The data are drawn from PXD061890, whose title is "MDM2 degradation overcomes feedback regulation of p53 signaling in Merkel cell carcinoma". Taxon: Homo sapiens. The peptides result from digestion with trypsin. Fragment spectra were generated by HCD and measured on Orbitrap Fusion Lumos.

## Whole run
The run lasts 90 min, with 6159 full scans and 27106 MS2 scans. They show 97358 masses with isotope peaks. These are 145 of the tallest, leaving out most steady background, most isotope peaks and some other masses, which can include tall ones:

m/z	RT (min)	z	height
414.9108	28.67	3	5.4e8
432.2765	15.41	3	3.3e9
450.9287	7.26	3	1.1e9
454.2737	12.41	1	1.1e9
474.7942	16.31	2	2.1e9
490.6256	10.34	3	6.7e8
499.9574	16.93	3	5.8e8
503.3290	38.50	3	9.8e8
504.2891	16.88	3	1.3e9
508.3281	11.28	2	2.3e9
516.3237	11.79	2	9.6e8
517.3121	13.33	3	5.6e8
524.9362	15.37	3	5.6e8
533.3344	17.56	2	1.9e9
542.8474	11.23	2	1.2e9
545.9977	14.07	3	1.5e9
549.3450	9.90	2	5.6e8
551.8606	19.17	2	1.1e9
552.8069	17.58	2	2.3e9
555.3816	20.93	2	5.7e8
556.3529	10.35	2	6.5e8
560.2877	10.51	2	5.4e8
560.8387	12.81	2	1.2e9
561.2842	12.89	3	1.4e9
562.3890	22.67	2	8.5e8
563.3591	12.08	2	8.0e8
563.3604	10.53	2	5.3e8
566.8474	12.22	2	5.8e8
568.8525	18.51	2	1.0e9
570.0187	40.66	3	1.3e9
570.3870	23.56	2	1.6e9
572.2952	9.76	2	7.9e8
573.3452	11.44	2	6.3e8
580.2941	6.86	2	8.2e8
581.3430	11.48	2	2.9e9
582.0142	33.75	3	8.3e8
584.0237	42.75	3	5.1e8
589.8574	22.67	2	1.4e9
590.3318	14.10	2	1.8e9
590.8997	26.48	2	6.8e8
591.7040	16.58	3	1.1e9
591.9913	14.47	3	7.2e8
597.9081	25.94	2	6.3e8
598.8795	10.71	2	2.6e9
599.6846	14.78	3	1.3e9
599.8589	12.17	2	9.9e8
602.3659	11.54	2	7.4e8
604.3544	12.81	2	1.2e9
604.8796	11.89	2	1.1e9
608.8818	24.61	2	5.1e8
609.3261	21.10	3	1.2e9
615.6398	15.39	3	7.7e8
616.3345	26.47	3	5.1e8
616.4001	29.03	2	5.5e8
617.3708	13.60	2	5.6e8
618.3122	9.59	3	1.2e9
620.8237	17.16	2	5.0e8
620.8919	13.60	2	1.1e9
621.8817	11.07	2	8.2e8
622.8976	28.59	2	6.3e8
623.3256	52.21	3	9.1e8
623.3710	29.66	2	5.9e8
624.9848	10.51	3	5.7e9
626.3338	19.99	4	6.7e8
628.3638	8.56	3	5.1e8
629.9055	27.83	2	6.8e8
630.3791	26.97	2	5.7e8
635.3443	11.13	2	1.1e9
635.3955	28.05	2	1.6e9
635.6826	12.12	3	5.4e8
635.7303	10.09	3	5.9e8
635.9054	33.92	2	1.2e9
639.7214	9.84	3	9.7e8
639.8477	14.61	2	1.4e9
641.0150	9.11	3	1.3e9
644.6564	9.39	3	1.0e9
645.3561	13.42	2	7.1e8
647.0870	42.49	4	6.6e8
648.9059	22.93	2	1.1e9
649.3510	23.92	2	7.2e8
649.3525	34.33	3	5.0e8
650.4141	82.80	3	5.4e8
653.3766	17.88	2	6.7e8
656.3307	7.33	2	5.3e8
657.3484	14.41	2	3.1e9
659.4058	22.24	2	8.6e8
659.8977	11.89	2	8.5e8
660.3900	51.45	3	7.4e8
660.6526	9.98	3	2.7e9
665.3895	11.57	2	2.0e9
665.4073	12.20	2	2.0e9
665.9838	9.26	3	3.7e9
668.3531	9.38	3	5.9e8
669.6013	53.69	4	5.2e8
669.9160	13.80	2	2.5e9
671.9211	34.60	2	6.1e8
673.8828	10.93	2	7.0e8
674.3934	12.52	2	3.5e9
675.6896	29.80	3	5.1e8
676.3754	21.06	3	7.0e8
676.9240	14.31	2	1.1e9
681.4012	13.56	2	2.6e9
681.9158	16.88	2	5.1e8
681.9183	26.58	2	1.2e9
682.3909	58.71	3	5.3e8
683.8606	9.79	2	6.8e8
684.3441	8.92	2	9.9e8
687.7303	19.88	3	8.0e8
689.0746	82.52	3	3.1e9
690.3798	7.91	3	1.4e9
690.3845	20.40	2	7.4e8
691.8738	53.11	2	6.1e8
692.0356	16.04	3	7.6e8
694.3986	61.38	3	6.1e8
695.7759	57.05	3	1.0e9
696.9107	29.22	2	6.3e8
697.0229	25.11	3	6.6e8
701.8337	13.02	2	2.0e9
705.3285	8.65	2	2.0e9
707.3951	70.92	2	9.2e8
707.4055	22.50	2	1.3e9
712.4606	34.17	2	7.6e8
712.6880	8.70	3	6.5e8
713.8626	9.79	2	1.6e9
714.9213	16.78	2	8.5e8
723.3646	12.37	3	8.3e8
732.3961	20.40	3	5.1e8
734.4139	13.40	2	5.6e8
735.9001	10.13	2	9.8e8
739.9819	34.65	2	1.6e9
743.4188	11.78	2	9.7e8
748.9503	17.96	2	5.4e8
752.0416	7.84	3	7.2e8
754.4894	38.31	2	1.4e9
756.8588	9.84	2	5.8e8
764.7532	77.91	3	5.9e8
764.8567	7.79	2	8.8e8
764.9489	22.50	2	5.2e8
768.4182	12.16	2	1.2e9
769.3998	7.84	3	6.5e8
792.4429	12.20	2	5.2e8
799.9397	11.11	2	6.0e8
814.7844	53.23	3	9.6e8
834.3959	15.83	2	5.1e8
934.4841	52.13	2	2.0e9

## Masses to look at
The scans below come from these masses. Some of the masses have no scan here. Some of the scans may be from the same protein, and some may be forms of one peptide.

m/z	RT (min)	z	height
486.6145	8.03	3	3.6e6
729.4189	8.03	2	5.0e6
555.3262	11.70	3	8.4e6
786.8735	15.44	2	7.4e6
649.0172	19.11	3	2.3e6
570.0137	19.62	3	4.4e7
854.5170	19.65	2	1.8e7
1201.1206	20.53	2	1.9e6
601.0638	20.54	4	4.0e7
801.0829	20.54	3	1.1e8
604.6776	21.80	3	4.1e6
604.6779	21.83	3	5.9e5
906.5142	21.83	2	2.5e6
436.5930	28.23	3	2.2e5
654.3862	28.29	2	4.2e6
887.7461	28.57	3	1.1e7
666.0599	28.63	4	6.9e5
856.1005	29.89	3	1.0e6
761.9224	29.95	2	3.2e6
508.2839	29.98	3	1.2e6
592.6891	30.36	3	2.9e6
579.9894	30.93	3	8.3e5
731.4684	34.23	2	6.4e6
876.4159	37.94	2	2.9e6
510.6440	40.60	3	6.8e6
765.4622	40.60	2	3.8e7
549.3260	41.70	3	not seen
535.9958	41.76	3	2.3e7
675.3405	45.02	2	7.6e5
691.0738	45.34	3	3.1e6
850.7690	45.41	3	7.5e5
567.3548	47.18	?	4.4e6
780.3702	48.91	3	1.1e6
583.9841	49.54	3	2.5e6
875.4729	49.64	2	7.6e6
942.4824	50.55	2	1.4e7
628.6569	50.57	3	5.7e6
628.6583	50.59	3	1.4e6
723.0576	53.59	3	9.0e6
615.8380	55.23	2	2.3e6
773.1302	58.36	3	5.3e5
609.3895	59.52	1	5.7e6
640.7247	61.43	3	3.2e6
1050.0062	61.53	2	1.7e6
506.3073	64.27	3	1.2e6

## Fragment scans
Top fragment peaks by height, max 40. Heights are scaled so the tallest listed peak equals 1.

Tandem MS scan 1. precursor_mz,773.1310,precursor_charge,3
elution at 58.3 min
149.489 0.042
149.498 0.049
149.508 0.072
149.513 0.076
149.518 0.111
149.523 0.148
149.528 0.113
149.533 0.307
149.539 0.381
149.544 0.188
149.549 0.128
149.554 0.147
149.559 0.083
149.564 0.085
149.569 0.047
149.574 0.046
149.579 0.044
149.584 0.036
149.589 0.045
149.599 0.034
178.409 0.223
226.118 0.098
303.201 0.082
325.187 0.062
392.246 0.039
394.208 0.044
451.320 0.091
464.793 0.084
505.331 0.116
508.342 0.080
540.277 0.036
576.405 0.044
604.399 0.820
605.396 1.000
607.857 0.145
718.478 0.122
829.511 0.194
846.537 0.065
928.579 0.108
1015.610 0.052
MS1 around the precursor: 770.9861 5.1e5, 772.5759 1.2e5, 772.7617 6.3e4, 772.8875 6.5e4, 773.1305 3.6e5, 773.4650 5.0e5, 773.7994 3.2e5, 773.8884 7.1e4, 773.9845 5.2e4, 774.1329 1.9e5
Annotated peaks:
451.320,y1
508.342,y2
605.396,y3
303.201,y3^2+
718.478,y4
846.537,y5
392.246,b1
505.331,b2
604.399,b3
829.511,b5
928.579,b6
1015.610,b7
464.793,y6-NH3^2+
576.405,a3
226.118,internal PQ
325.187,internal VPQ
540.277,internal PQVSQ
Likeliest peptide: [TMTpro]-SLVPQVSQATGVQLPGK[TMTpro]
Confidence in the match: 99%

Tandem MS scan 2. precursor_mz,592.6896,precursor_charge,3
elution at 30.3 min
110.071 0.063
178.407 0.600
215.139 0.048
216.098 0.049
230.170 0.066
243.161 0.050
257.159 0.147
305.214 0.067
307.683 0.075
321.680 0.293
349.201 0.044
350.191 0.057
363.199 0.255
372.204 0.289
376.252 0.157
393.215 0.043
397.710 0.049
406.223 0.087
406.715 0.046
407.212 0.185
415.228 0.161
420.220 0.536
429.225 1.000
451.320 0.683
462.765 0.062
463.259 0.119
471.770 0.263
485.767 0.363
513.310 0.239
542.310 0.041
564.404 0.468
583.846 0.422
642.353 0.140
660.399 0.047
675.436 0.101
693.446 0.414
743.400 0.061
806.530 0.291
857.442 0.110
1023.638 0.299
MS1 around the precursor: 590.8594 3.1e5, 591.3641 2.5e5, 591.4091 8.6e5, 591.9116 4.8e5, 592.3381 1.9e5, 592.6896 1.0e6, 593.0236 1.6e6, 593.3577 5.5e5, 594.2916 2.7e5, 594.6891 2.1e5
Annotated peaks:
451.320,y1
564.404,y2
693.446,y3
806.530,y4
376.252,b1
513.310,b2
257.159,b2^2+
642.353,b3
321.680,b3^2+
743.400,b4
372.204,b4^2+
857.442,b5
429.225,b5^2+
485.767,b6^2+
542.310,b7^2+
675.436,y3-H2O
363.199,b4-H2O^2+
420.220,b5-H2O^2+
216.098,internal TN
110.071,Imm-H
305.214,tag ion
Likeliest peptide: [TMTpro]-AHETNILEIK[TMTpro]
Confidence in the match: 99%

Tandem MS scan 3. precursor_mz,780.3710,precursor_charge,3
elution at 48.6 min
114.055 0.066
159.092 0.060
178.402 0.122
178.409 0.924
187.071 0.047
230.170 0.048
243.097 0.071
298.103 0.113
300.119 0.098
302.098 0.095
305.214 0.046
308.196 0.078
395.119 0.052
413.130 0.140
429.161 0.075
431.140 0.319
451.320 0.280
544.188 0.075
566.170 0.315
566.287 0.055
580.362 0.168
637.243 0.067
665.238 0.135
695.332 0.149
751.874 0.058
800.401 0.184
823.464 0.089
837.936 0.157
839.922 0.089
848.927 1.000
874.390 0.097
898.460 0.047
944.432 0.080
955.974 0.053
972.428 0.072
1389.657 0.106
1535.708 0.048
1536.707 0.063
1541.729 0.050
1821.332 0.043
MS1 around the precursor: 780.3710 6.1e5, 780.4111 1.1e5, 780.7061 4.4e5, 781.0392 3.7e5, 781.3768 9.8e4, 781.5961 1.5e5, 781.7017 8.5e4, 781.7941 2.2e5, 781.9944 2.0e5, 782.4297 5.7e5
Annotated peaks: no ion series assigned
Likeliest peptide: unknown

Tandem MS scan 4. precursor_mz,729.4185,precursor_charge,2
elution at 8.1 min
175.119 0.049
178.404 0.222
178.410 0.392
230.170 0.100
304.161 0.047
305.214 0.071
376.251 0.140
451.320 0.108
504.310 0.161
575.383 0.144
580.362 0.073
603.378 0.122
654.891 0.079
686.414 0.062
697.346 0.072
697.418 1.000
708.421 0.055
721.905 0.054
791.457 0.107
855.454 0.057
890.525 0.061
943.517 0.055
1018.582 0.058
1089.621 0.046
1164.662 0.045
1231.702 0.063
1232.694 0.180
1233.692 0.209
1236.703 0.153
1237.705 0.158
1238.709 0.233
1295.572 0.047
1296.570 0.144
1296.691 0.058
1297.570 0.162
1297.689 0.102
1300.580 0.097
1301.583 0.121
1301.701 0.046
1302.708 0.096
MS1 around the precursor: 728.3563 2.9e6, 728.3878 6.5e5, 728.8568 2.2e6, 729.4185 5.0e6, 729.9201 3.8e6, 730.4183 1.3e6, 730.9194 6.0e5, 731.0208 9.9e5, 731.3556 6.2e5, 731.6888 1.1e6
Annotated peaks:
451.320,y1
580.362,y2
708.421,y3
855.454,y4
376.251,b1
504.310,b2
603.378,b3
791.457,y4-CH4SO
890.525,y5-CH4SO
1018.582,y6-CH4SO
686.414,b4-CH4SO
943.517,b6-CH4SO
575.383,a3
697.418,prec-CH4SO^2+
305.214,tag ion
Likeliest peptide: [TMTpro]-AQVM[Oxidation]QEK[TMTpro]
Confidence in the match: 99%

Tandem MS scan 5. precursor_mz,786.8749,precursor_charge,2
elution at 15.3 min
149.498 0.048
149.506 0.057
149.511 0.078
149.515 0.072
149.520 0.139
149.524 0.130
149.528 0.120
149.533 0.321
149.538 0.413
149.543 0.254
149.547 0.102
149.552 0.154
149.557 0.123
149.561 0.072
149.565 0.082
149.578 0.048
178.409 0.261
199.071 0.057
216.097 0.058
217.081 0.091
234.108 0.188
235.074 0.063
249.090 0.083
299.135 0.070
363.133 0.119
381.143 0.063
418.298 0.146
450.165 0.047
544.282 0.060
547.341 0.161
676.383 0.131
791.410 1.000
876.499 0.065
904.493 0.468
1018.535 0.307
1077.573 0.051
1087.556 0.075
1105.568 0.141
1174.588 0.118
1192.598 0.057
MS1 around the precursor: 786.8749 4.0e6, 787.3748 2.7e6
Annotated peaks:
234.108,y2
381.143,y3
418.298,b1
547.341,b2
676.383,b3
791.410,b4
904.493,b5
1018.535,b6
1105.568,b7
1192.598,b8
216.097,y2-H2O
217.081,y2-NH3
363.133,y3-H2O
450.165,y4-H2O
1087.556,b7-H2O
1174.588,b8-H2O
876.499,a5
1077.573,a7
235.074,internal SM[Oxidation]
249.090,internal M[Oxidation]T
Likeliest peptide: [TMTpro]-LEEDINSSM[Oxidation]TN
Confidence in the match: 99%

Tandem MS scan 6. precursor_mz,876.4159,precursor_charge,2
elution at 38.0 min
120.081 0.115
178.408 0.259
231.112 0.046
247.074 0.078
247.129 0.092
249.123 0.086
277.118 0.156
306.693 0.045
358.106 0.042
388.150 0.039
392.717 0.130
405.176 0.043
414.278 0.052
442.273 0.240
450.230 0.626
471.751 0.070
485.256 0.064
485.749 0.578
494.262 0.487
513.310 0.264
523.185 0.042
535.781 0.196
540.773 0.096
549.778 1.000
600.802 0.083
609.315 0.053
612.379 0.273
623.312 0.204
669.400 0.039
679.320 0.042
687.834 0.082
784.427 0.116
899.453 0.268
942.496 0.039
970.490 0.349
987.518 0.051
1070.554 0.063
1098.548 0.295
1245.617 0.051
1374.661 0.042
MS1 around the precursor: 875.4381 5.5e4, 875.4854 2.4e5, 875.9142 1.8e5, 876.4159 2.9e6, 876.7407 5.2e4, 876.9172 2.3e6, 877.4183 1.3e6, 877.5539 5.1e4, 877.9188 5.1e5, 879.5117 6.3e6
Annotated peaks:
247.129,y2
442.273,b1
513.310,b2
612.379,b3
669.400,b4
784.427,b5
899.453,b6
450.230,b6^2+
970.490,b7
485.749,b7^2+
1098.548,b8
549.778,b8^2+
1245.617,b9
623.312,b9^2+
1374.661,b10
687.834,b10^2+
540.773,b8-H2O^2+
679.320,b10-NH3^2+
414.278,a1
942.496,a7
1070.554,a8
247.074,internal MD
249.123,internal FE-CO
277.118,internal FE
405.176,internal QFE
523.185,internal FEMD
120.081,Imm-F
Likeliest peptide: [TMTpro]-HAVGDDAQFEMDI
Confidence in the match: 99%

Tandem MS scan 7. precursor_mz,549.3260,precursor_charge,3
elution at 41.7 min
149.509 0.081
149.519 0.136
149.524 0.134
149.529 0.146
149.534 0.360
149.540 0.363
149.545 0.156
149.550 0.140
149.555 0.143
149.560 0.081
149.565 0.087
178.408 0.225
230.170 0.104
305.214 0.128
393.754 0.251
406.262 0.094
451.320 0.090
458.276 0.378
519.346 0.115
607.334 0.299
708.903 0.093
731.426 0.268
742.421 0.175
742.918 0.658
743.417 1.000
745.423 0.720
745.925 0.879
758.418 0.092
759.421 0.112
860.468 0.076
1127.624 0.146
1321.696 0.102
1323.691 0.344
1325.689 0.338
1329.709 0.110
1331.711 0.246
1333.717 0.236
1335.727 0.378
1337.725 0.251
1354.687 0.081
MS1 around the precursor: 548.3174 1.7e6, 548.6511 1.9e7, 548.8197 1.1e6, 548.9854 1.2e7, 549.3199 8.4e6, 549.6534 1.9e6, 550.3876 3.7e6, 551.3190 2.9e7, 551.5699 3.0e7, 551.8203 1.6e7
Annotated peaks: no ion series assigned
Likeliest peptide: not identified

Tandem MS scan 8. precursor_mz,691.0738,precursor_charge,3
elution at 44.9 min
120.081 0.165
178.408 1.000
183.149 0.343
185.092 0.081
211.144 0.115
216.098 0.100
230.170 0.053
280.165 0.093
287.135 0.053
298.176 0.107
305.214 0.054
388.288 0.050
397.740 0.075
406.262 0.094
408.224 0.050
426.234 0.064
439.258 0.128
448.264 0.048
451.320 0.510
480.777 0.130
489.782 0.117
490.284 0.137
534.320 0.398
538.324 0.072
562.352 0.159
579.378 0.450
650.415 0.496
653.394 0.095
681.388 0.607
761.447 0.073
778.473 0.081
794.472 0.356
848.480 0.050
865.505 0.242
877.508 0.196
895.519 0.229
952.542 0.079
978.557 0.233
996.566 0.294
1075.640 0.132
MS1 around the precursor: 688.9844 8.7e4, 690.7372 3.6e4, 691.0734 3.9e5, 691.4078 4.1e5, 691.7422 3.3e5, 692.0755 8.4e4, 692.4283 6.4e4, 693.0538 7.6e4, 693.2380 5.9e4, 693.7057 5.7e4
Annotated peaks:
451.320,y1
579.378,y2
650.415,y3
778.473,y4
865.505,y5
1075.640,y7
538.324,y7^2+
406.262,b1
534.320,b2
681.388,b3
794.472,b4
895.519,b5
996.566,b6
562.352,y2-NH3
761.447,y4-NH3
848.480,y5-NH3
877.508,b5-H2O
978.557,b6-H2O
653.394,a3
183.149,internal PI-CO
211.144,internal PI
216.098,internal SQ
280.165,internal PIS-H2O
287.135,internal SQA
298.176,internal PIS
426.234,internal PISQ
120.081,Imm-F
305.214,tag ion
Likeliest peptide: [TMTpro]-TQFLTTPISQAQK[TMTpro]
Confidence in the match: 99%

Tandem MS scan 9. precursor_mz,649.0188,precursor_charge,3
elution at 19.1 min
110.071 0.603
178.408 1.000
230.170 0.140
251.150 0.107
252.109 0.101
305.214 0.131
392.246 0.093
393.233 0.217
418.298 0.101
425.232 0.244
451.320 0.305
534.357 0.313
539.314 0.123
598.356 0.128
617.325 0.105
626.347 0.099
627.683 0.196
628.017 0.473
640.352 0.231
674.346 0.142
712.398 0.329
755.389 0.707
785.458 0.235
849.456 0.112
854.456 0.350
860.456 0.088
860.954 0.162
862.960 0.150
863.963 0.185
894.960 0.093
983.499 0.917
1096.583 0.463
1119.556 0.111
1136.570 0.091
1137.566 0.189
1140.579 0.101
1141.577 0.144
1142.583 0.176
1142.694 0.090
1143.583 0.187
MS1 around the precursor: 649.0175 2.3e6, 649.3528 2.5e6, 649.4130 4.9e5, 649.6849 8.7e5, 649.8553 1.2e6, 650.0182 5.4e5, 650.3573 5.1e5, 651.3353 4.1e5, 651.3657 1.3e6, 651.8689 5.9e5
Annotated peaks:
451.320,y1
598.356,y2
712.398,y3
849.456,y4
425.232,y4^2+
392.246,b1
539.314,b2
626.347,b3
755.389,b4
854.456,b5
983.499,b6
1096.583,b7
617.325,b8^2+
674.346,b9^2+
534.357,y2-CH4SO
785.458,y4-CH4SO
393.233,y4-CH4SO^2+
627.683,prec-CH4SO^3+
251.150,internal LH
252.109,internal HN
110.071,Imm-H
305.214,tag ion
Likeliest peptide: [TMTpro]-SFSEVELHNM[Oxidation]K[TMTpro]
Confidence in the match: 99%

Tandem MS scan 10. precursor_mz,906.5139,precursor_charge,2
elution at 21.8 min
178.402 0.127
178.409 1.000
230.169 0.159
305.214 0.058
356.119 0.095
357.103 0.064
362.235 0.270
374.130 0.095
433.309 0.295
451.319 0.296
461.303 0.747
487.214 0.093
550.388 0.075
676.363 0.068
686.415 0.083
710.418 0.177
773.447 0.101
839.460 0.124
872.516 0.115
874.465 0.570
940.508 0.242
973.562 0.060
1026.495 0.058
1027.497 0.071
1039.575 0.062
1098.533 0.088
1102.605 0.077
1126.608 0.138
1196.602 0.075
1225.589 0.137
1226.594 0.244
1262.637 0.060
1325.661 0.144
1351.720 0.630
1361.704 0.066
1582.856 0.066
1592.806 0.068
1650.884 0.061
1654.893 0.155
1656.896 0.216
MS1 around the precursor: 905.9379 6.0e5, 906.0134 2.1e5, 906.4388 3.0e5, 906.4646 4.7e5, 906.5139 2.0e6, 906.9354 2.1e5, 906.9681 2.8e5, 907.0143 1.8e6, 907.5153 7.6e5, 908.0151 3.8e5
Annotated peaks:
451.319,y1
550.388,y2
710.418,y3
839.460,y4
940.508,y5
1039.575,y6
1126.608,y7
1351.720,y9
676.363,y9^2+
362.235,b1
461.303,b2
686.415,b4
773.447,b5
872.516,b6
973.562,b7
1102.605,b8
1262.637,b9
1361.704,b10
433.309,a2
305.214,tag ion
Likeliest peptide: [TMTpro]-GVPQSVTEC[Carbamidomethyl]VK[TMTpro]
Confidence in the match: 99%

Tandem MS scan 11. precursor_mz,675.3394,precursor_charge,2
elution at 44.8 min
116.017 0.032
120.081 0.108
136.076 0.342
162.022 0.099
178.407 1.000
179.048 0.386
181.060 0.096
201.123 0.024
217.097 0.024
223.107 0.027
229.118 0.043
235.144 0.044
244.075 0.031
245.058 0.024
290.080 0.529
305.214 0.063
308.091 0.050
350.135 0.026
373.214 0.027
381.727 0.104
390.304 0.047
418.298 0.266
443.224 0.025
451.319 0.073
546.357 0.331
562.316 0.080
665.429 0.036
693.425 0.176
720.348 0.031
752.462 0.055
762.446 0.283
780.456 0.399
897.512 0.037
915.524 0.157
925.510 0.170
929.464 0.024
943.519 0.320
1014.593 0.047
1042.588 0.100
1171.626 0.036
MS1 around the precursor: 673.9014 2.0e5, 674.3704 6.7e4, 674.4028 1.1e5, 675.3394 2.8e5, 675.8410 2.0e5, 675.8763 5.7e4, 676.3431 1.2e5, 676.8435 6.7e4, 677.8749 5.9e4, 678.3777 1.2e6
Annotated peaks:
179.048,y1
308.091,y2
418.298,b1
546.357,b2
693.425,b3
780.456,b4
943.519,b5
1042.588,b6
1171.626,b7
290.080,y2-H2O
762.446,b4-H2O
925.510,b5-H2O
390.304,a1
665.429,a3
752.462,a4
915.524,a5
1014.593,a6
201.123,internal VE-CO
229.118,internal VE
120.081,Imm-F
136.076,Imm-Y
305.214,tag ion
Likeliest peptide: [TMTpro]-LQFSYVEC[Carbamidomethyl]
Confidence in the match: 99%

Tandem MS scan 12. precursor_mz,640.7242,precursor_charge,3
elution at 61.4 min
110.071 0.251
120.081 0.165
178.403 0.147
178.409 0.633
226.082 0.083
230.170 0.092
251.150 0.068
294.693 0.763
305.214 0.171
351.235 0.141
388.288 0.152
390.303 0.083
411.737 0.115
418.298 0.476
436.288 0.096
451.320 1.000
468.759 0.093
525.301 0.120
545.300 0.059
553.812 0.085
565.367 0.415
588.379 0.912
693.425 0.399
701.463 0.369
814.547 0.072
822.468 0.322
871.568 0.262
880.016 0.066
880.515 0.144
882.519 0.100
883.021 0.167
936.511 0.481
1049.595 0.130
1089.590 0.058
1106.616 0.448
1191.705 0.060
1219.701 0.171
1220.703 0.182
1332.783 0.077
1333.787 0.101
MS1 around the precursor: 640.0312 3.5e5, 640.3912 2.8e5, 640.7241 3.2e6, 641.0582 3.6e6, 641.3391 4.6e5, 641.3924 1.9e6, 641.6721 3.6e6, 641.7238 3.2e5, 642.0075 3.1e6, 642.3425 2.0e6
Annotated peaks:
451.320,y1
588.379,y2
294.693,y2^2+
701.463,y3
351.235,y3^2+
814.547,y4
871.568,y5
436.288,y5^2+
418.298,b1
565.367,b2
693.425,b3
822.468,b4
936.511,b5
1049.595,b6
1106.616,b7
1219.701,b8
1332.783,b9
1089.590,b7-NH3
390.303,a1
1191.705,a8
251.150,internal LH
110.071,Imm-H
120.081,Imm-F
305.214,tag ion
1220.703,b8 13C
1333.787,b9 13C
Likeliest peptide: [TMTpro]-LFQENLGLLHK[TMTpro]
Confidence in the match: 99%

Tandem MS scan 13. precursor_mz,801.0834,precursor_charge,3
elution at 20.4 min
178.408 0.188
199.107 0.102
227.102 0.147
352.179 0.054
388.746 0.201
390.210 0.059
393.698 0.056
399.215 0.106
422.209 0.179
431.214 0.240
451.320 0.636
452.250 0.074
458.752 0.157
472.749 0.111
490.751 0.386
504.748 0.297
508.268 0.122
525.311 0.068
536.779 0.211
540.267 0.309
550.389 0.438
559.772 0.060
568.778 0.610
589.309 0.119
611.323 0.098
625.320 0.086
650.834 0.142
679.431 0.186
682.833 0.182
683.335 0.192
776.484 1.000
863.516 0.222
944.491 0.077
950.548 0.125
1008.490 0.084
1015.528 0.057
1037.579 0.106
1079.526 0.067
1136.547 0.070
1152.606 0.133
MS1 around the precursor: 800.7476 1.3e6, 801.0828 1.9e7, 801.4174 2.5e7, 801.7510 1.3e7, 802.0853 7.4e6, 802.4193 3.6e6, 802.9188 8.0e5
Annotated peaks:
451.320,y1
550.389,y2
679.431,y3
776.484,y4
388.746,y4^2+
863.516,y5
950.548,y6
1037.579,y7
1152.606,y8
452.250,b1
589.309,b2
352.179,b4^2+
431.214,b6^2+
1008.490,b7
504.748,b7^2+
1079.526,b8
540.267,b8^2+
1136.547,b9
568.778,b9^2+
625.320,b10^2+
682.833,b11^2+
525.311,b2-CH4SO
393.698,b5-H2O^2+
422.209,b6-H2O^2+
944.491,b7-CH4SO
1015.528,b8-CH4SO
559.772,b9-H2O^2+
199.107,internal PE-CO
227.102,internal PE
683.335,b11^2+ 13C
Likeliest peptide: [TMTpro]-M[Oxidation]HGGTGFAGIDSSSPEVK[TMTpro]
Confidence in the match: 99%

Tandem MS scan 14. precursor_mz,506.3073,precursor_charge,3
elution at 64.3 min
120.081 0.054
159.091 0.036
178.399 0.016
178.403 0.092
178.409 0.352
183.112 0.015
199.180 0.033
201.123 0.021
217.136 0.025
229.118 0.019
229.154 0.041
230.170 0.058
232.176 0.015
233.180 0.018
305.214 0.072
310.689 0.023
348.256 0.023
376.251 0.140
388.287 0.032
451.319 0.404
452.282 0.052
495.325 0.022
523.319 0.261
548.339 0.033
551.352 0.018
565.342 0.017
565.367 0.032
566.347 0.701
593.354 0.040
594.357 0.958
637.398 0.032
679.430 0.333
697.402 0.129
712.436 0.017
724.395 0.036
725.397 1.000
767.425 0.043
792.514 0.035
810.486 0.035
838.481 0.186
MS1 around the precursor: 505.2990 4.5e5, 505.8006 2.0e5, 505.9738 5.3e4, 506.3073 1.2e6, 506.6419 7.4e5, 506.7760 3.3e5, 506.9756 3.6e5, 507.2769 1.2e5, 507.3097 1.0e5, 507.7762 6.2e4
Annotated peaks:
451.319,y1
566.347,y2
679.430,y3
792.514,y4
376.251,b1
523.319,b2
594.357,b3
725.397,b4
838.481,b5
548.339,y2-H2O
348.256,a1
495.325,a2
697.402,a4
810.486,a5
201.123,internal ID-CO
229.118,internal ID
120.081,Imm-F
305.214,tag ion
Likeliest peptide: [TMTpro]-AFAMIIDK[TMTpro]
Confidence in the match: 99%

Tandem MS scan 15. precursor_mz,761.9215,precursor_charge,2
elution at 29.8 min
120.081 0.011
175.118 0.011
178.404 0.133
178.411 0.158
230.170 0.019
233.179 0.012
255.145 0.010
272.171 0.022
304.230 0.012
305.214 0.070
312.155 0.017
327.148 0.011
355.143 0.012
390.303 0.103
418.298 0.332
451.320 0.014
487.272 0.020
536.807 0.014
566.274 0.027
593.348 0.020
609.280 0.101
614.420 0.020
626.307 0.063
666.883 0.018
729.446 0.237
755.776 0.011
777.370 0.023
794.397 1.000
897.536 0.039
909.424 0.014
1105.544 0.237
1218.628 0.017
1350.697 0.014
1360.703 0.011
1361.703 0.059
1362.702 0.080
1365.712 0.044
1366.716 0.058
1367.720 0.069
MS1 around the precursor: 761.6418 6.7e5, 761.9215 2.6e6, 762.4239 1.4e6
Annotated peaks:
175.118,y1
272.171,y2
626.307,y5
794.397,y7
909.424,y8
1105.544,y10
418.298,b1
614.420,b3
729.446,b4
897.536,b6
255.145,y2-NH3
609.280,y5-NH3
777.370,y7-NH3
390.303,a1
312.155,internal PVD
355.143,internal PPC[Carbamidomethyl]
305.214,tag ion
Likeliest peptide: [TMTpro]-LPVDPAPPC[Carbamidomethyl]PR
Confidence in the match: 99%

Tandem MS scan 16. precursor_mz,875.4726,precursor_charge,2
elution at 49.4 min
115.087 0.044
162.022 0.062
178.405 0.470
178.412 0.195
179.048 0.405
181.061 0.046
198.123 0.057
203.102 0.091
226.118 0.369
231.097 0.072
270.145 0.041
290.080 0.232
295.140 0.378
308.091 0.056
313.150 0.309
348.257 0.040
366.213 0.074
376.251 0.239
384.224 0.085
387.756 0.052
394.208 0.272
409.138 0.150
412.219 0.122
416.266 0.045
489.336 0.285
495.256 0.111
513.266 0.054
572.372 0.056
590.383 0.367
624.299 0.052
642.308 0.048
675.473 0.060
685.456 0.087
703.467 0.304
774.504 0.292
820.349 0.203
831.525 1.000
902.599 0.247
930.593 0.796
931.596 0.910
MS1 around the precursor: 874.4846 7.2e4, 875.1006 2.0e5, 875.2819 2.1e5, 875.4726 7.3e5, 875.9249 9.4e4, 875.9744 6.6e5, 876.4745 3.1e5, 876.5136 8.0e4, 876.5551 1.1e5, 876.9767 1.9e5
Annotated peaks:
179.048,y1
308.091,y2
409.138,y3
820.349,y7
376.251,b1
489.336,b2
590.383,b3
703.467,b4
774.504,b5
831.525,b6
930.593,b7
290.080,y2-H2O
572.372,b3-H2O
685.456,b4-H2O
348.257,a1
675.473,a4
902.599,a7
198.123,internal PQ-CO
203.102,internal TE-CO
226.118,internal PQ
231.097,internal TE
295.140,internal PQS-H2O
313.150,internal PQS
412.219,internal VPQS
513.266,internal PQSVT
642.308,internal PQSVTE
931.596,b7 13C
Likeliest peptide: [TMTpro]-AITIAGVPQSVTEC[Carbamidomethyl]
Confidence in the match: 99%

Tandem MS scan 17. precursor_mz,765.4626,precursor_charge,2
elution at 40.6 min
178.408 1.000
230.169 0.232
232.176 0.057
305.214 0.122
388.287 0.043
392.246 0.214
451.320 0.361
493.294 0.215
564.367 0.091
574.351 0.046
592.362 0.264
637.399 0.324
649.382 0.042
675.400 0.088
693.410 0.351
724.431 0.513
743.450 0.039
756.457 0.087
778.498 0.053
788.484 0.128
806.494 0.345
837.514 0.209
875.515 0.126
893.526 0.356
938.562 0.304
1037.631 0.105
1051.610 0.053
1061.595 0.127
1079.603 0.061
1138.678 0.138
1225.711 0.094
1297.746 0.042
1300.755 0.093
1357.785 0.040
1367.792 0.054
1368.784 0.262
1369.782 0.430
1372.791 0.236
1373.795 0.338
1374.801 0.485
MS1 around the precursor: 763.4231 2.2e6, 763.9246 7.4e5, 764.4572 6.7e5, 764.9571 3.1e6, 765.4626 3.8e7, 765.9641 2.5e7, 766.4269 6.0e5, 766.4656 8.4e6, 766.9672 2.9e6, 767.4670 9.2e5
Annotated peaks:
451.320,y1
637.399,y2
724.431,y3
837.514,y4
938.562,y5
1037.631,y6
1138.678,y7
392.246,b1
493.294,b2
592.362,b3
693.410,b4
806.494,b5
893.526,b6
1079.603,b7
574.351,b3-H2O
675.400,b4-H2O
788.484,b5-H2O
875.515,b6-H2O
1061.595,b7-H2O
564.367,a3
778.498,a5
1051.610,a7
756.457,prec-H2O^2+
305.214,tag ion
Likeliest peptide: [TMTpro]-STVTLSWK[TMTpro]
Confidence in the match: 99%

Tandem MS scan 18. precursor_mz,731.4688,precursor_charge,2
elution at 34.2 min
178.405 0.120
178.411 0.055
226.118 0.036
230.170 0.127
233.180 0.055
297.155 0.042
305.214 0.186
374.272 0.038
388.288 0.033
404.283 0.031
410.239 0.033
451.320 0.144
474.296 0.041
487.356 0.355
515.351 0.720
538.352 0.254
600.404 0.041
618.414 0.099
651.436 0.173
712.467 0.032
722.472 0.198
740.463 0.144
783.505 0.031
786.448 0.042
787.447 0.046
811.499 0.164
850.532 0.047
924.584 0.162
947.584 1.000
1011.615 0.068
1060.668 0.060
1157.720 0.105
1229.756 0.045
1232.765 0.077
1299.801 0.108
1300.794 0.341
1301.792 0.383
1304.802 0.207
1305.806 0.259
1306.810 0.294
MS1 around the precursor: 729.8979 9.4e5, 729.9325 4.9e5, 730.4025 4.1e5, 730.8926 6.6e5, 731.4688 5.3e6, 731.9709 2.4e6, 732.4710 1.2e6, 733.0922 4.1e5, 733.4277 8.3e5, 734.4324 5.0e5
Annotated peaks:
451.320,y1
538.352,y2
651.436,y3
722.472,y4
850.532,y5
947.584,y6
474.296,y6^2+
1060.668,y7
515.351,b2
740.463,b4
811.499,b5
924.584,b6
1011.615,b7
374.272,a1
487.356,a2
712.467,a4
783.505,a5
226.118,internal PQ
297.155,internal PQA
410.239,internal LPQA
305.214,tag ion
Likeliest peptide: [TMTpro]-PLPQALSK[TMTpro]
Confidence in the match: 99%

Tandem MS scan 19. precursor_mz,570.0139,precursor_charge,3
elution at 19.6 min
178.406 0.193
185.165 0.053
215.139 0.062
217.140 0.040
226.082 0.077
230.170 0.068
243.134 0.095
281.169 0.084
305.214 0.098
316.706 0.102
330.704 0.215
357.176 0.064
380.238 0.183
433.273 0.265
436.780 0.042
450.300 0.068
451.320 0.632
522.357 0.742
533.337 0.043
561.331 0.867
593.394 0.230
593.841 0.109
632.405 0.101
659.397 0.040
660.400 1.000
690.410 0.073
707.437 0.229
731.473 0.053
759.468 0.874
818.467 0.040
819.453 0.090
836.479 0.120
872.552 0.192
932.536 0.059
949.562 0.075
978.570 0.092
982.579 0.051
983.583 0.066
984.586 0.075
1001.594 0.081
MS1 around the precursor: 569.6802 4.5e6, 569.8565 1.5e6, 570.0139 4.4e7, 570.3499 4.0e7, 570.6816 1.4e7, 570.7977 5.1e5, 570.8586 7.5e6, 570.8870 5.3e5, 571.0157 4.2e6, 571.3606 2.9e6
Annotated peaks:
451.320,y1
522.357,y2
593.394,y3
707.437,y4
836.479,y5
949.562,y6
433.273,b1
561.331,b2
660.400,b3
759.468,b4
872.552,b5
1001.594,b6
690.410,y4-NH3
818.467,y5-H2O
819.453,y5-NH3
932.536,y6-NH3
983.583,b6-H2O
533.337,a2
632.405,a3
731.473,a4
215.139,internal LE-CO
243.134,internal LE
357.176,internal LEN
305.214,tag ion
984.586,b6-H2O 13C
Likeliest peptide: [TMTpro]-QQVVLENAAK[TMTpro]
Confidence in the match: 99%

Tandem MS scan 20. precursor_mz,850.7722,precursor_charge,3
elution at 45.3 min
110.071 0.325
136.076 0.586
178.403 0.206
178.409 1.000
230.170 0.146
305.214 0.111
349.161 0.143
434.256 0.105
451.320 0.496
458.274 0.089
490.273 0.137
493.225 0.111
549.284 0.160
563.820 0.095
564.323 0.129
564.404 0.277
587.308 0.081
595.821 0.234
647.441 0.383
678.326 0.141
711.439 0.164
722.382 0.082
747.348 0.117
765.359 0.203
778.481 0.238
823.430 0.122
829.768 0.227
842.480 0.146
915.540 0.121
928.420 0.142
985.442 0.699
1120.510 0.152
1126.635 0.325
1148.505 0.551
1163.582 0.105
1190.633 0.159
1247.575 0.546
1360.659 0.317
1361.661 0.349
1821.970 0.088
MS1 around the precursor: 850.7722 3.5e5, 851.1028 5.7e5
Annotated peaks:
451.320,y1
564.404,y2
711.439,y3
842.480,y4
490.273,y5^2+
1190.633,y7
595.821,y7^2+
434.256,b1
549.284,b2
678.326,b3
765.359,b4
928.420,b5
985.442,b6
1148.505,b7
1247.575,b8
1360.659,b9
647.441,y3-CH4SO
778.481,y4-CH4SO
915.540,y5-CH4SO
458.274,y5-CH4SO^2+
1126.635,y7-CH4SO
563.820,y7-CH4SO^2+
587.308,y7-NH3^2+
747.348,b4-H2O
1120.510,a7
349.161,internal PNH
110.071,Imm-H
136.076,Imm-Y
305.214,tag ion
564.323,y7-CH4SO^2+ 13C
1361.661,b9 13C
Likeliest peptide: [TMTpro]-EDESYGYVLPNHMM[Oxidation]LK[TMTpro]
Confidence in the match: 90%

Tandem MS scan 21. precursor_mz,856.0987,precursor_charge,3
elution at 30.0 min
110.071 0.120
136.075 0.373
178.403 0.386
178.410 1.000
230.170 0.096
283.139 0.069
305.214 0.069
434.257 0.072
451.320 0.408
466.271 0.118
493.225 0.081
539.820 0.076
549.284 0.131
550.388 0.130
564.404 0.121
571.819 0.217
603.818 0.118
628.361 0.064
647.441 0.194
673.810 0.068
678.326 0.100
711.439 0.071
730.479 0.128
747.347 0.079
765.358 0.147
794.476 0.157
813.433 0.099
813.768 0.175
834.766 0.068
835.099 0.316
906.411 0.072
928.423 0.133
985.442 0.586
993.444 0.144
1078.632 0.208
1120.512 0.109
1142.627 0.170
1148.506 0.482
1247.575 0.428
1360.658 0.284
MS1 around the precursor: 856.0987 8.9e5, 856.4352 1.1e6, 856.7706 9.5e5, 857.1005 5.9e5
Against scan 20, this peptide measures about 15.98 Da heavier. Recurring here: scan 20's b5, b6, b7, b8, b9, y1, y2 and y3. Shifted by that mass, divided by the ion's charge: scan 20's y7^2+ to 603.818.
Annotated peaks:
451.320,y1
564.404,y2
711.439,y3
603.818,y7^2+
434.257,b1
549.284,b2
678.326,b3
765.358,b4
928.423,b5
985.442,b6
1148.506,b7
1247.575,b8
1360.658,b9
647.441,y3-CH4SO
794.476,y4-CH4SO
1142.627,y7-CH4SO
571.819,y7-CH4SO^2+
747.347,b4-H2O
1120.512,a7
834.766,prec-CH4SO^3+
110.071,Imm-H
136.075,Imm-Y
305.214,tag ion
Likeliest peptide: [TMTpro]-EDESYGYVLPNHM[Oxidation]M[Oxidation]LK[TMTpro]
Confidence in the match: 99%

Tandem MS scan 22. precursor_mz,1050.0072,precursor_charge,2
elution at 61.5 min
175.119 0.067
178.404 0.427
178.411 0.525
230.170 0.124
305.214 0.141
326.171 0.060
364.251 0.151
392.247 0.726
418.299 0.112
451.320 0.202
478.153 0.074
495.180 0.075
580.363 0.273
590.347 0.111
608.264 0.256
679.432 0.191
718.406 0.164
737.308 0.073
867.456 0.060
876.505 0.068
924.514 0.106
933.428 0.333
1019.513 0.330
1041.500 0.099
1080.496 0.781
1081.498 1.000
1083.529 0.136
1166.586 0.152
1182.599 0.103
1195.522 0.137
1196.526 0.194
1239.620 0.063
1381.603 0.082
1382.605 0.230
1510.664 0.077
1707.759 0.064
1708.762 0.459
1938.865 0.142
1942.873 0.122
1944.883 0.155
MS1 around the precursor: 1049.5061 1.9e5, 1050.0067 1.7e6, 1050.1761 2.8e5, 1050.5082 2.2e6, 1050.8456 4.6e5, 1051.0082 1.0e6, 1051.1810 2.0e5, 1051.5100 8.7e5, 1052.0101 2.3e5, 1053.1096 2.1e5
Annotated peaks:
175.119,y1
495.180,y3
608.264,y4
737.308,y5
933.428,y7
1080.496,y8
1195.522,y9
1381.603,y10
1707.759,y13
392.247,b1
590.347,b3
718.406,b4
1019.513,b6
1166.586,b7
478.153,y3-NH3
364.251,a1
1041.500,prec-NH3^2+
326.171,internal PVE
305.214,tag ion
1081.498,y8 13C
1196.526,y9 13C
Likeliest peptide: [TMTpro]-SPTQWDFPVELC[Carbamidomethyl]C[Carbamidomethyl]R
Confidence in the match: 99%

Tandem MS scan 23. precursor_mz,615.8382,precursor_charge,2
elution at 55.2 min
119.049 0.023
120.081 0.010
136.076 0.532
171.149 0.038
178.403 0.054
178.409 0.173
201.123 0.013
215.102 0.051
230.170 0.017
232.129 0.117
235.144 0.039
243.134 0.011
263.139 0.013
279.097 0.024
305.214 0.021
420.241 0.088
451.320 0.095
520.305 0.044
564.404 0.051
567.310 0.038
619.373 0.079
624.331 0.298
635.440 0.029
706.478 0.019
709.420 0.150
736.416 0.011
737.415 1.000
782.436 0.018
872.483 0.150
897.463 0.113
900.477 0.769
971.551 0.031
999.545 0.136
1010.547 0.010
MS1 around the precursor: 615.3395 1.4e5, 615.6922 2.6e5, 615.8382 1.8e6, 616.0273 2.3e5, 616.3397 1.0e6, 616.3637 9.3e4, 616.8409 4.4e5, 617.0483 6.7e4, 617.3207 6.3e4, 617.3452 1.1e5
Annotated peaks:
232.129,y2
420.241,b1
567.310,b2
624.331,b3
737.415,b4
900.477,b5
999.545,b6
215.102,y2-NH3
709.420,a4
872.483,a5
971.551,a6
235.144,internal YV-CO
263.139,internal YV
120.081,Imm-F
136.076,Imm-Y
305.214,tag ion
Likeliest peptide: [TMTpro]-DFGLYVVN
Confidence in the match: 99%

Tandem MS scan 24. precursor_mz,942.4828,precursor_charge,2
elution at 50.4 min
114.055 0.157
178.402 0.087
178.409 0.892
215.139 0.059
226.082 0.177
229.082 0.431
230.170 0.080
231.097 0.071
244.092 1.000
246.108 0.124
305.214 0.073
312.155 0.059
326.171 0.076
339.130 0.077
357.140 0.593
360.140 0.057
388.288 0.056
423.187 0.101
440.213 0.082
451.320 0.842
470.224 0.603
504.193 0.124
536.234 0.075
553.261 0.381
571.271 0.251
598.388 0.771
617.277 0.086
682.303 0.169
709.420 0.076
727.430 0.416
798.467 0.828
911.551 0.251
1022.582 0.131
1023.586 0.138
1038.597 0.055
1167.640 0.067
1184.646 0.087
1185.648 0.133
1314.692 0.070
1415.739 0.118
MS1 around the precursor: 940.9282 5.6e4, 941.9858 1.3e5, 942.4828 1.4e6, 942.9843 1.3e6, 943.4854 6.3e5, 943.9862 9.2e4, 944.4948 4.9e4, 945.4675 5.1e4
Annotated peaks:
451.320,y1
598.388,y2
727.430,y3
1184.646,y7
114.055,b1
229.082,b2
357.140,b3
470.224,b4
571.271,b5
709.420,y3-H2O
339.130,b3-H2O
553.261,b5-H2O
682.303,b6-H2O
215.139,internal LT
231.097,internal TE
244.092,internal DQ
360.140,internal TEE
305.214,tag ion
Likeliest peptide: [Acetyl]-ADQLTEEQVTEFK[TMTpro]
Confidence in the match: 99%

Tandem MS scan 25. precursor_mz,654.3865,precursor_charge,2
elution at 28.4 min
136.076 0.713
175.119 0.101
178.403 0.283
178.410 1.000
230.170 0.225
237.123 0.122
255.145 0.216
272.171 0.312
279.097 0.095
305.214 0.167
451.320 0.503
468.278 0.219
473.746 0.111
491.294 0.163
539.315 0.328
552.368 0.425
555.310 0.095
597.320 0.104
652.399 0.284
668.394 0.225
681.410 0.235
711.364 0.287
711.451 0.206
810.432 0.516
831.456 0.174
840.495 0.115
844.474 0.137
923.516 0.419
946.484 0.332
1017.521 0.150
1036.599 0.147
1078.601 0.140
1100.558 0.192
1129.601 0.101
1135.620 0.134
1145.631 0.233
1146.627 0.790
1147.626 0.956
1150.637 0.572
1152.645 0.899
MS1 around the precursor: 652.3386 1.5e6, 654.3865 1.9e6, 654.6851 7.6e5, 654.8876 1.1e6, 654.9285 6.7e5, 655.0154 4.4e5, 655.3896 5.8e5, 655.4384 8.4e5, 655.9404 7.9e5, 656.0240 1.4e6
Annotated peaks:
175.119,y1
272.171,y2
711.451,y6
840.495,y7
468.278,b1
597.320,b2
711.364,b3
810.432,b4
923.516,b5
1036.599,b6
255.145,y2-NH3
136.076,Imm-Y
305.214,tag ion
Likeliest peptide: [TMTpro]-YENVIIPR
Confidence in the match: 99%

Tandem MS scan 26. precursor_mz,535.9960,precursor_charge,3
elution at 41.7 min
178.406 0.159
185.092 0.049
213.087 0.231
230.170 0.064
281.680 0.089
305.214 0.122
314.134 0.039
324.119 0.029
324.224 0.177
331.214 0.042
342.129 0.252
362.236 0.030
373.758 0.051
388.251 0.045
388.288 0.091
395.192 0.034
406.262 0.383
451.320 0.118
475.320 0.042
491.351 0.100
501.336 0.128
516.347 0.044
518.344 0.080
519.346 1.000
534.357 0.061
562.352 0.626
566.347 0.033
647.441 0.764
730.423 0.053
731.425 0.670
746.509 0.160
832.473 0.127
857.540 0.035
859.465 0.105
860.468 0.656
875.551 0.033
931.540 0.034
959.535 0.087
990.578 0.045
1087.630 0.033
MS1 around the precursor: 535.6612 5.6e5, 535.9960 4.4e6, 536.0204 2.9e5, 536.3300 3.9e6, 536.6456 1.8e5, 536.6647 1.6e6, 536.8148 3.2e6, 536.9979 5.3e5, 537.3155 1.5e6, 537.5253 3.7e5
Annotated peaks:
451.320,y1
534.357,y2
647.441,y3
324.224,y3^2+
746.509,y4
373.758,y4^2+
875.551,y5
990.578,y6
1087.630,y7
406.262,b1
519.346,b2
731.425,b4
860.468,b5
959.535,b6
516.347,y2-H2O
857.540,y5-H2O
501.336,b2-H2O
491.351,a2
832.473,a5
931.540,a6
185.092,internal PD-CO
213.087,internal PD
324.119,internal PDE-H2O
342.129,internal PDE
305.214,tag ion
Likeliest peptide: [TMTpro]-TLPDEVLT[Dehydrated]K[TMTpro]
Confidence in the match: 90%

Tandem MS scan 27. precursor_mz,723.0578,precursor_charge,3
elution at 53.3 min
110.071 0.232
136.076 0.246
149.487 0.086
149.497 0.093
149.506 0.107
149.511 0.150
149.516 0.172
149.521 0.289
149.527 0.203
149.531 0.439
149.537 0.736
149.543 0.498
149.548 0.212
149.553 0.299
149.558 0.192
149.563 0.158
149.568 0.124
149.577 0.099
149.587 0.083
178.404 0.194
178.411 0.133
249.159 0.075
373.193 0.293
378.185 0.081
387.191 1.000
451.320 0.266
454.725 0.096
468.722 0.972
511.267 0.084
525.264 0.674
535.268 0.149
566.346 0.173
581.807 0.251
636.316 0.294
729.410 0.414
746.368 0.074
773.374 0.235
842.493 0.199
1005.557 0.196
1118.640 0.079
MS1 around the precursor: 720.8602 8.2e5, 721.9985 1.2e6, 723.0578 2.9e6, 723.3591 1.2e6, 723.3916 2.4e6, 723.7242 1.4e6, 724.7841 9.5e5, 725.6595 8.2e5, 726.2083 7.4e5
Annotated peaks:
451.320,y1
566.346,y2
729.410,y3
842.493,y4
1005.557,y5
1118.640,y6
535.268,b2
636.316,b3
773.374,b4
387.191,b4^2+
468.722,b5^2+
525.264,b6^2+
581.807,b7^2+
378.185,b4-H2O^2+
110.071,Imm-H
136.076,Imm-Y
Likeliest peptide: [TMTpro]-DDTHYLLYIYDK[TMTpro]
Confidence in the match: 99%

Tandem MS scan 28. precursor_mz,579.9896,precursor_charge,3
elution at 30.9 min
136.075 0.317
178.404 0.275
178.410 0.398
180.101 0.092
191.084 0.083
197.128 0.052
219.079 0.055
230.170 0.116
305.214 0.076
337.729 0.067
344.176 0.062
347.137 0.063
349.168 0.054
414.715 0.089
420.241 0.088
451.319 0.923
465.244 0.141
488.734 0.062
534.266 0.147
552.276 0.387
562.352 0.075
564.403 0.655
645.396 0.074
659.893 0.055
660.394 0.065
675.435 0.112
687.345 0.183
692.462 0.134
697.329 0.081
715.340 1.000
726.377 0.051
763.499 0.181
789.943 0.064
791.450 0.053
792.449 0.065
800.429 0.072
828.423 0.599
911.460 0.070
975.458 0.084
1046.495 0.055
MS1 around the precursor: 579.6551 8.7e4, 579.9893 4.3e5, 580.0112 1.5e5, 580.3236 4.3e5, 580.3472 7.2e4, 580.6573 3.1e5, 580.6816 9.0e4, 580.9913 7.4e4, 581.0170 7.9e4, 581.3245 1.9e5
Annotated peaks:
451.319,y1
564.403,y2
692.462,y3
763.499,y4
465.244,b1
552.276,b2
715.340,b3
828.423,b4
975.458,b5
1046.495,b6
675.435,y3-NH3
534.266,b2-H2O
697.329,b3-H2O
911.460,b5-CH4SO
687.345,a3
800.429,a4
191.084,internal M[Oxidation]A-CO
219.079,internal M[Oxidation]A
347.137,internal M[Oxidation]AQ
136.075,Imm-Y
305.214,tag ion
Likeliest peptide: [TMTpro]-C[Carbamidomethyl]SYLM[Oxidation]AQLK[TMTpro]
Confidence in the match: 99%

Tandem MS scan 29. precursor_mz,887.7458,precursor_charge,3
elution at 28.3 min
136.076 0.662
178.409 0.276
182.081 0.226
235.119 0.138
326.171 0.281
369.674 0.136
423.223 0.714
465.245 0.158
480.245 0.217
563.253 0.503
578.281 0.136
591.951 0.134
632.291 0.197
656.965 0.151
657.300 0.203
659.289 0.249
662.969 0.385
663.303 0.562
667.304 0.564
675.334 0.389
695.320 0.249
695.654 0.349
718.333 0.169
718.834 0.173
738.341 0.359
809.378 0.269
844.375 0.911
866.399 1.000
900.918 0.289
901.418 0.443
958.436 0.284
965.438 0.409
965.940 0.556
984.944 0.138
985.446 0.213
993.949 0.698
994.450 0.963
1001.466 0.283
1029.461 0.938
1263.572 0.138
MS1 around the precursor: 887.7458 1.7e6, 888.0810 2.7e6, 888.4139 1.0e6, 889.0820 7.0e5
Annotated peaks:
182.081,y1
578.281,y5
675.334,y6
465.245,b1
667.304,b3
738.341,b4
809.378,b5
866.399,b6
1029.461,b7
1263.572,b9
632.291,b9^2+
718.333,b11^2+
844.375,b13^2+
900.918,b14^2+
965.438,b15^2+
993.949,b16^2+
984.944,b16-H2O^2+
1001.466,a7
235.119,internal PH
326.171,internal PLD
423.223,internal PPLD
659.289,internal PHATHD
136.076,Imm-Y
718.834,b11^2+ 13C
901.418,b14^2+ 13C
965.940,b15^2+ 13C
985.446,b16-H2O^2+ 13C
994.450,b16^2+ 13C
Likeliest peptide: [TMTpro]-C[Carbamidomethyl]SDAAGYPHATHDLEGPPLDAY
Confidence in the match: 99%

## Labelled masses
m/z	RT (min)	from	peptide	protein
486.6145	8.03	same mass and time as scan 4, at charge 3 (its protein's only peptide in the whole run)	[TMTpro]-AQVM[Oxidation]QEK[TMTpro]	CCDC127 (rests on one peptide)
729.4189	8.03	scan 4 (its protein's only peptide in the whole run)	[TMTpro]-AQVM[Oxidation]QEK[TMTpro]	CCDC127 (rests on one peptide)
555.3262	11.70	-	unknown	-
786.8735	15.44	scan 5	[TMTpro]-LEEDINSSM[Oxidation]TN	PCBP1
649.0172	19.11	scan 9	[TMTpro]-SFSEVELHNM[Oxidation]K[TMTpro]	DAG1
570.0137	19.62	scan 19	[TMTpro]-QQVVLENAAK[TMTpro]	EXOSC10
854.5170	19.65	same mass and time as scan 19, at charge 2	[TMTpro]-QQVVLENAAK[TMTpro]	EXOSC10
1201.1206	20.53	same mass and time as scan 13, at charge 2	[TMTpro]-M[Oxidation]HGGTGFAGIDSSSPEVK[TMTpro]	PCBP1
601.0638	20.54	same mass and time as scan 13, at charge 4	[TMTpro]-M[Oxidation]HGGTGFAGIDSSSPEVK[TMTpro]	PCBP1
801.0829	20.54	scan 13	[TMTpro]-M[Oxidation]HGGTGFAGIDSSSPEVK[TMTpro]	PCBP1
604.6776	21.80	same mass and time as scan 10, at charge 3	[TMTpro]-GVPQSVTEC[Carbamidomethyl]VK[TMTpro]	PCBP1
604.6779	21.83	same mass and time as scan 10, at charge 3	[TMTpro]-GVPQSVTEC[Carbamidomethyl]VK[TMTpro]	PCBP1
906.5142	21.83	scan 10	[TMTpro]-GVPQSVTEC[Carbamidomethyl]VK[TMTpro]	PCBP1
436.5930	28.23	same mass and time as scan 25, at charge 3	[TMTpro]-YENVIIPR	EP400
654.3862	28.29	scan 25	[TMTpro]-YENVIIPR	EP400
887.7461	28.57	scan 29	[TMTpro]-C[Carbamidomethyl]SDAAGYPHATHDLEGPPLDAY	PCBP1
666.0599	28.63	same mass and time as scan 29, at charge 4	[TMTpro]-C[Carbamidomethyl]SDAAGYPHATHDLEGPPLDAY	PCBP1
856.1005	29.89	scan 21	[TMTpro]-EDESYGYVLPNHM[Oxidation]M[Oxidation]LK[TMTpro]	EXOSC10
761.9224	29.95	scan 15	[TMTpro]-LPVDPAPPC[Carbamidomethyl]PR	EP400
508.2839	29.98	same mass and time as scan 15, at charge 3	[TMTpro]-LPVDPAPPC[Carbamidomethyl]PR	EP400
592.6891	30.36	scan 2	[TMTpro]-AHETNILEIK[TMTpro]	TRAPPC11
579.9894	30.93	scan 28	[TMTpro]-C[Carbamidomethyl]SYLM[Oxidation]AQLK[TMTpro]	TRAPPC11
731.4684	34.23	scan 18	[TMTpro]-PLPQALSK[TMTpro]	EXOSC10
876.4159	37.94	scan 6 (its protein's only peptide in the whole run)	[TMTpro]-HAVGDDAQFEMDI	EIF4EBP2 (rests on one peptide)
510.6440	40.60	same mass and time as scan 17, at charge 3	[TMTpro]-STVTLSWK[TMTpro]	API5
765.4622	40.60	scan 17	[TMTpro]-STVTLSWK[TMTpro]	API5
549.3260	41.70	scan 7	unknown	-
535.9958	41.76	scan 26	[TMTpro]-TLPDEVLT[Dehydrated]K[TMTpro]	API5
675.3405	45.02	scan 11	[TMTpro]-LQFSYVEC[Carbamidomethyl]	API5
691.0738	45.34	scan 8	[TMTpro]-TQFLTTPISQAQK[TMTpro]	EP400
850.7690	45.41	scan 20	[TMTpro]-EDESYGYVLPNHMM[Oxidation]LK[TMTpro]	EXOSC10
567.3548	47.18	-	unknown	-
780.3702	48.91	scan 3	unknown	-
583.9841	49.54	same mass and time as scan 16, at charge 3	[TMTpro]-AITIAGVPQSVTEC[Carbamidomethyl]	PCBP1
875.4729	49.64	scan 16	[TMTpro]-AITIAGVPQSVTEC[Carbamidomethyl]	PCBP1
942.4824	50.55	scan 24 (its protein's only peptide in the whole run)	[Acetyl]-ADQLTEEQVTEFK[TMTpro]	CALML3 (rests on one peptide)
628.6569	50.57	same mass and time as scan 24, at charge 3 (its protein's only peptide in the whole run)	[Acetyl]-ADQLTEEQVTEFK[TMTpro]	CALML3 (rests on one peptide)
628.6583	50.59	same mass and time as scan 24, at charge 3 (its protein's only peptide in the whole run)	[Acetyl]-ADQLTEEQVTEFK[TMTpro]	CALML3 (rests on one peptide)
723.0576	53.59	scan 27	[TMTpro]-DDTHYLLYIYDK[TMTpro]	EXOSC10
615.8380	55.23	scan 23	[TMTpro]-DFGLYVVN	EXOSC10
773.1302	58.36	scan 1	[TMTpro]-SLVPQVSQATGVQLPGK[TMTpro]	EP400
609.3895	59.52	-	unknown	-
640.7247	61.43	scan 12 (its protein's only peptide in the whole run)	[TMTpro]-LFQENLGLLHK[TMTpro]	PLEKHM2 (rests on one peptide)
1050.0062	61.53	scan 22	[TMTpro]-SPTQWDFPVELC[Carbamidomethyl]C[Carbamidomethyl]R	TRAPPC11
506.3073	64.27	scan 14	[TMTpro]-AFAMIIDK[TMTpro]	PCBP1 (or a close relative)

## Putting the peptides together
- Scans 1, 8, 15 and 25: 4 peptides of E1A-binding protein p400 (EP400, Q96L91). These scans cover residues 686-696, 2425-2432, 2728-2744 and 3019-3031 of its 3159 residues.
- Scans 2, 22 and 28: 3 peptides of Trafficking protein particle complex subunit 11 (TRAPPC11, Q7Z392). These scans cover residues 2-15, 259-268 and 502-510 of its 1133 residues.
- Scans 5, 10, 13, 14, 16 and 29: 6 peptides of Poly(rC)-binding protein 1 (PCBP1, Q15365). These scans cover residues 71-89, 145-160, 201-222 and 251-268 of its 356 residues. 1 of the peptides could also come from a close relative.
- Scans 11, 17 and 26: 3 peptides of Apoptosis inhibitor 5 (API5, Q9BZZ5). These scans cover residues 161-169, 338-345 and 437-444 of its 524 residues.
- Scans 18, 19, 20, 21, 23 and 27: 5 peptides of Exosome complex component 10 (EXOSC10, Q01780). These scans cover residues 211-218, 378-385, 439-450, 524-539 and 769-778 of its 885 residues.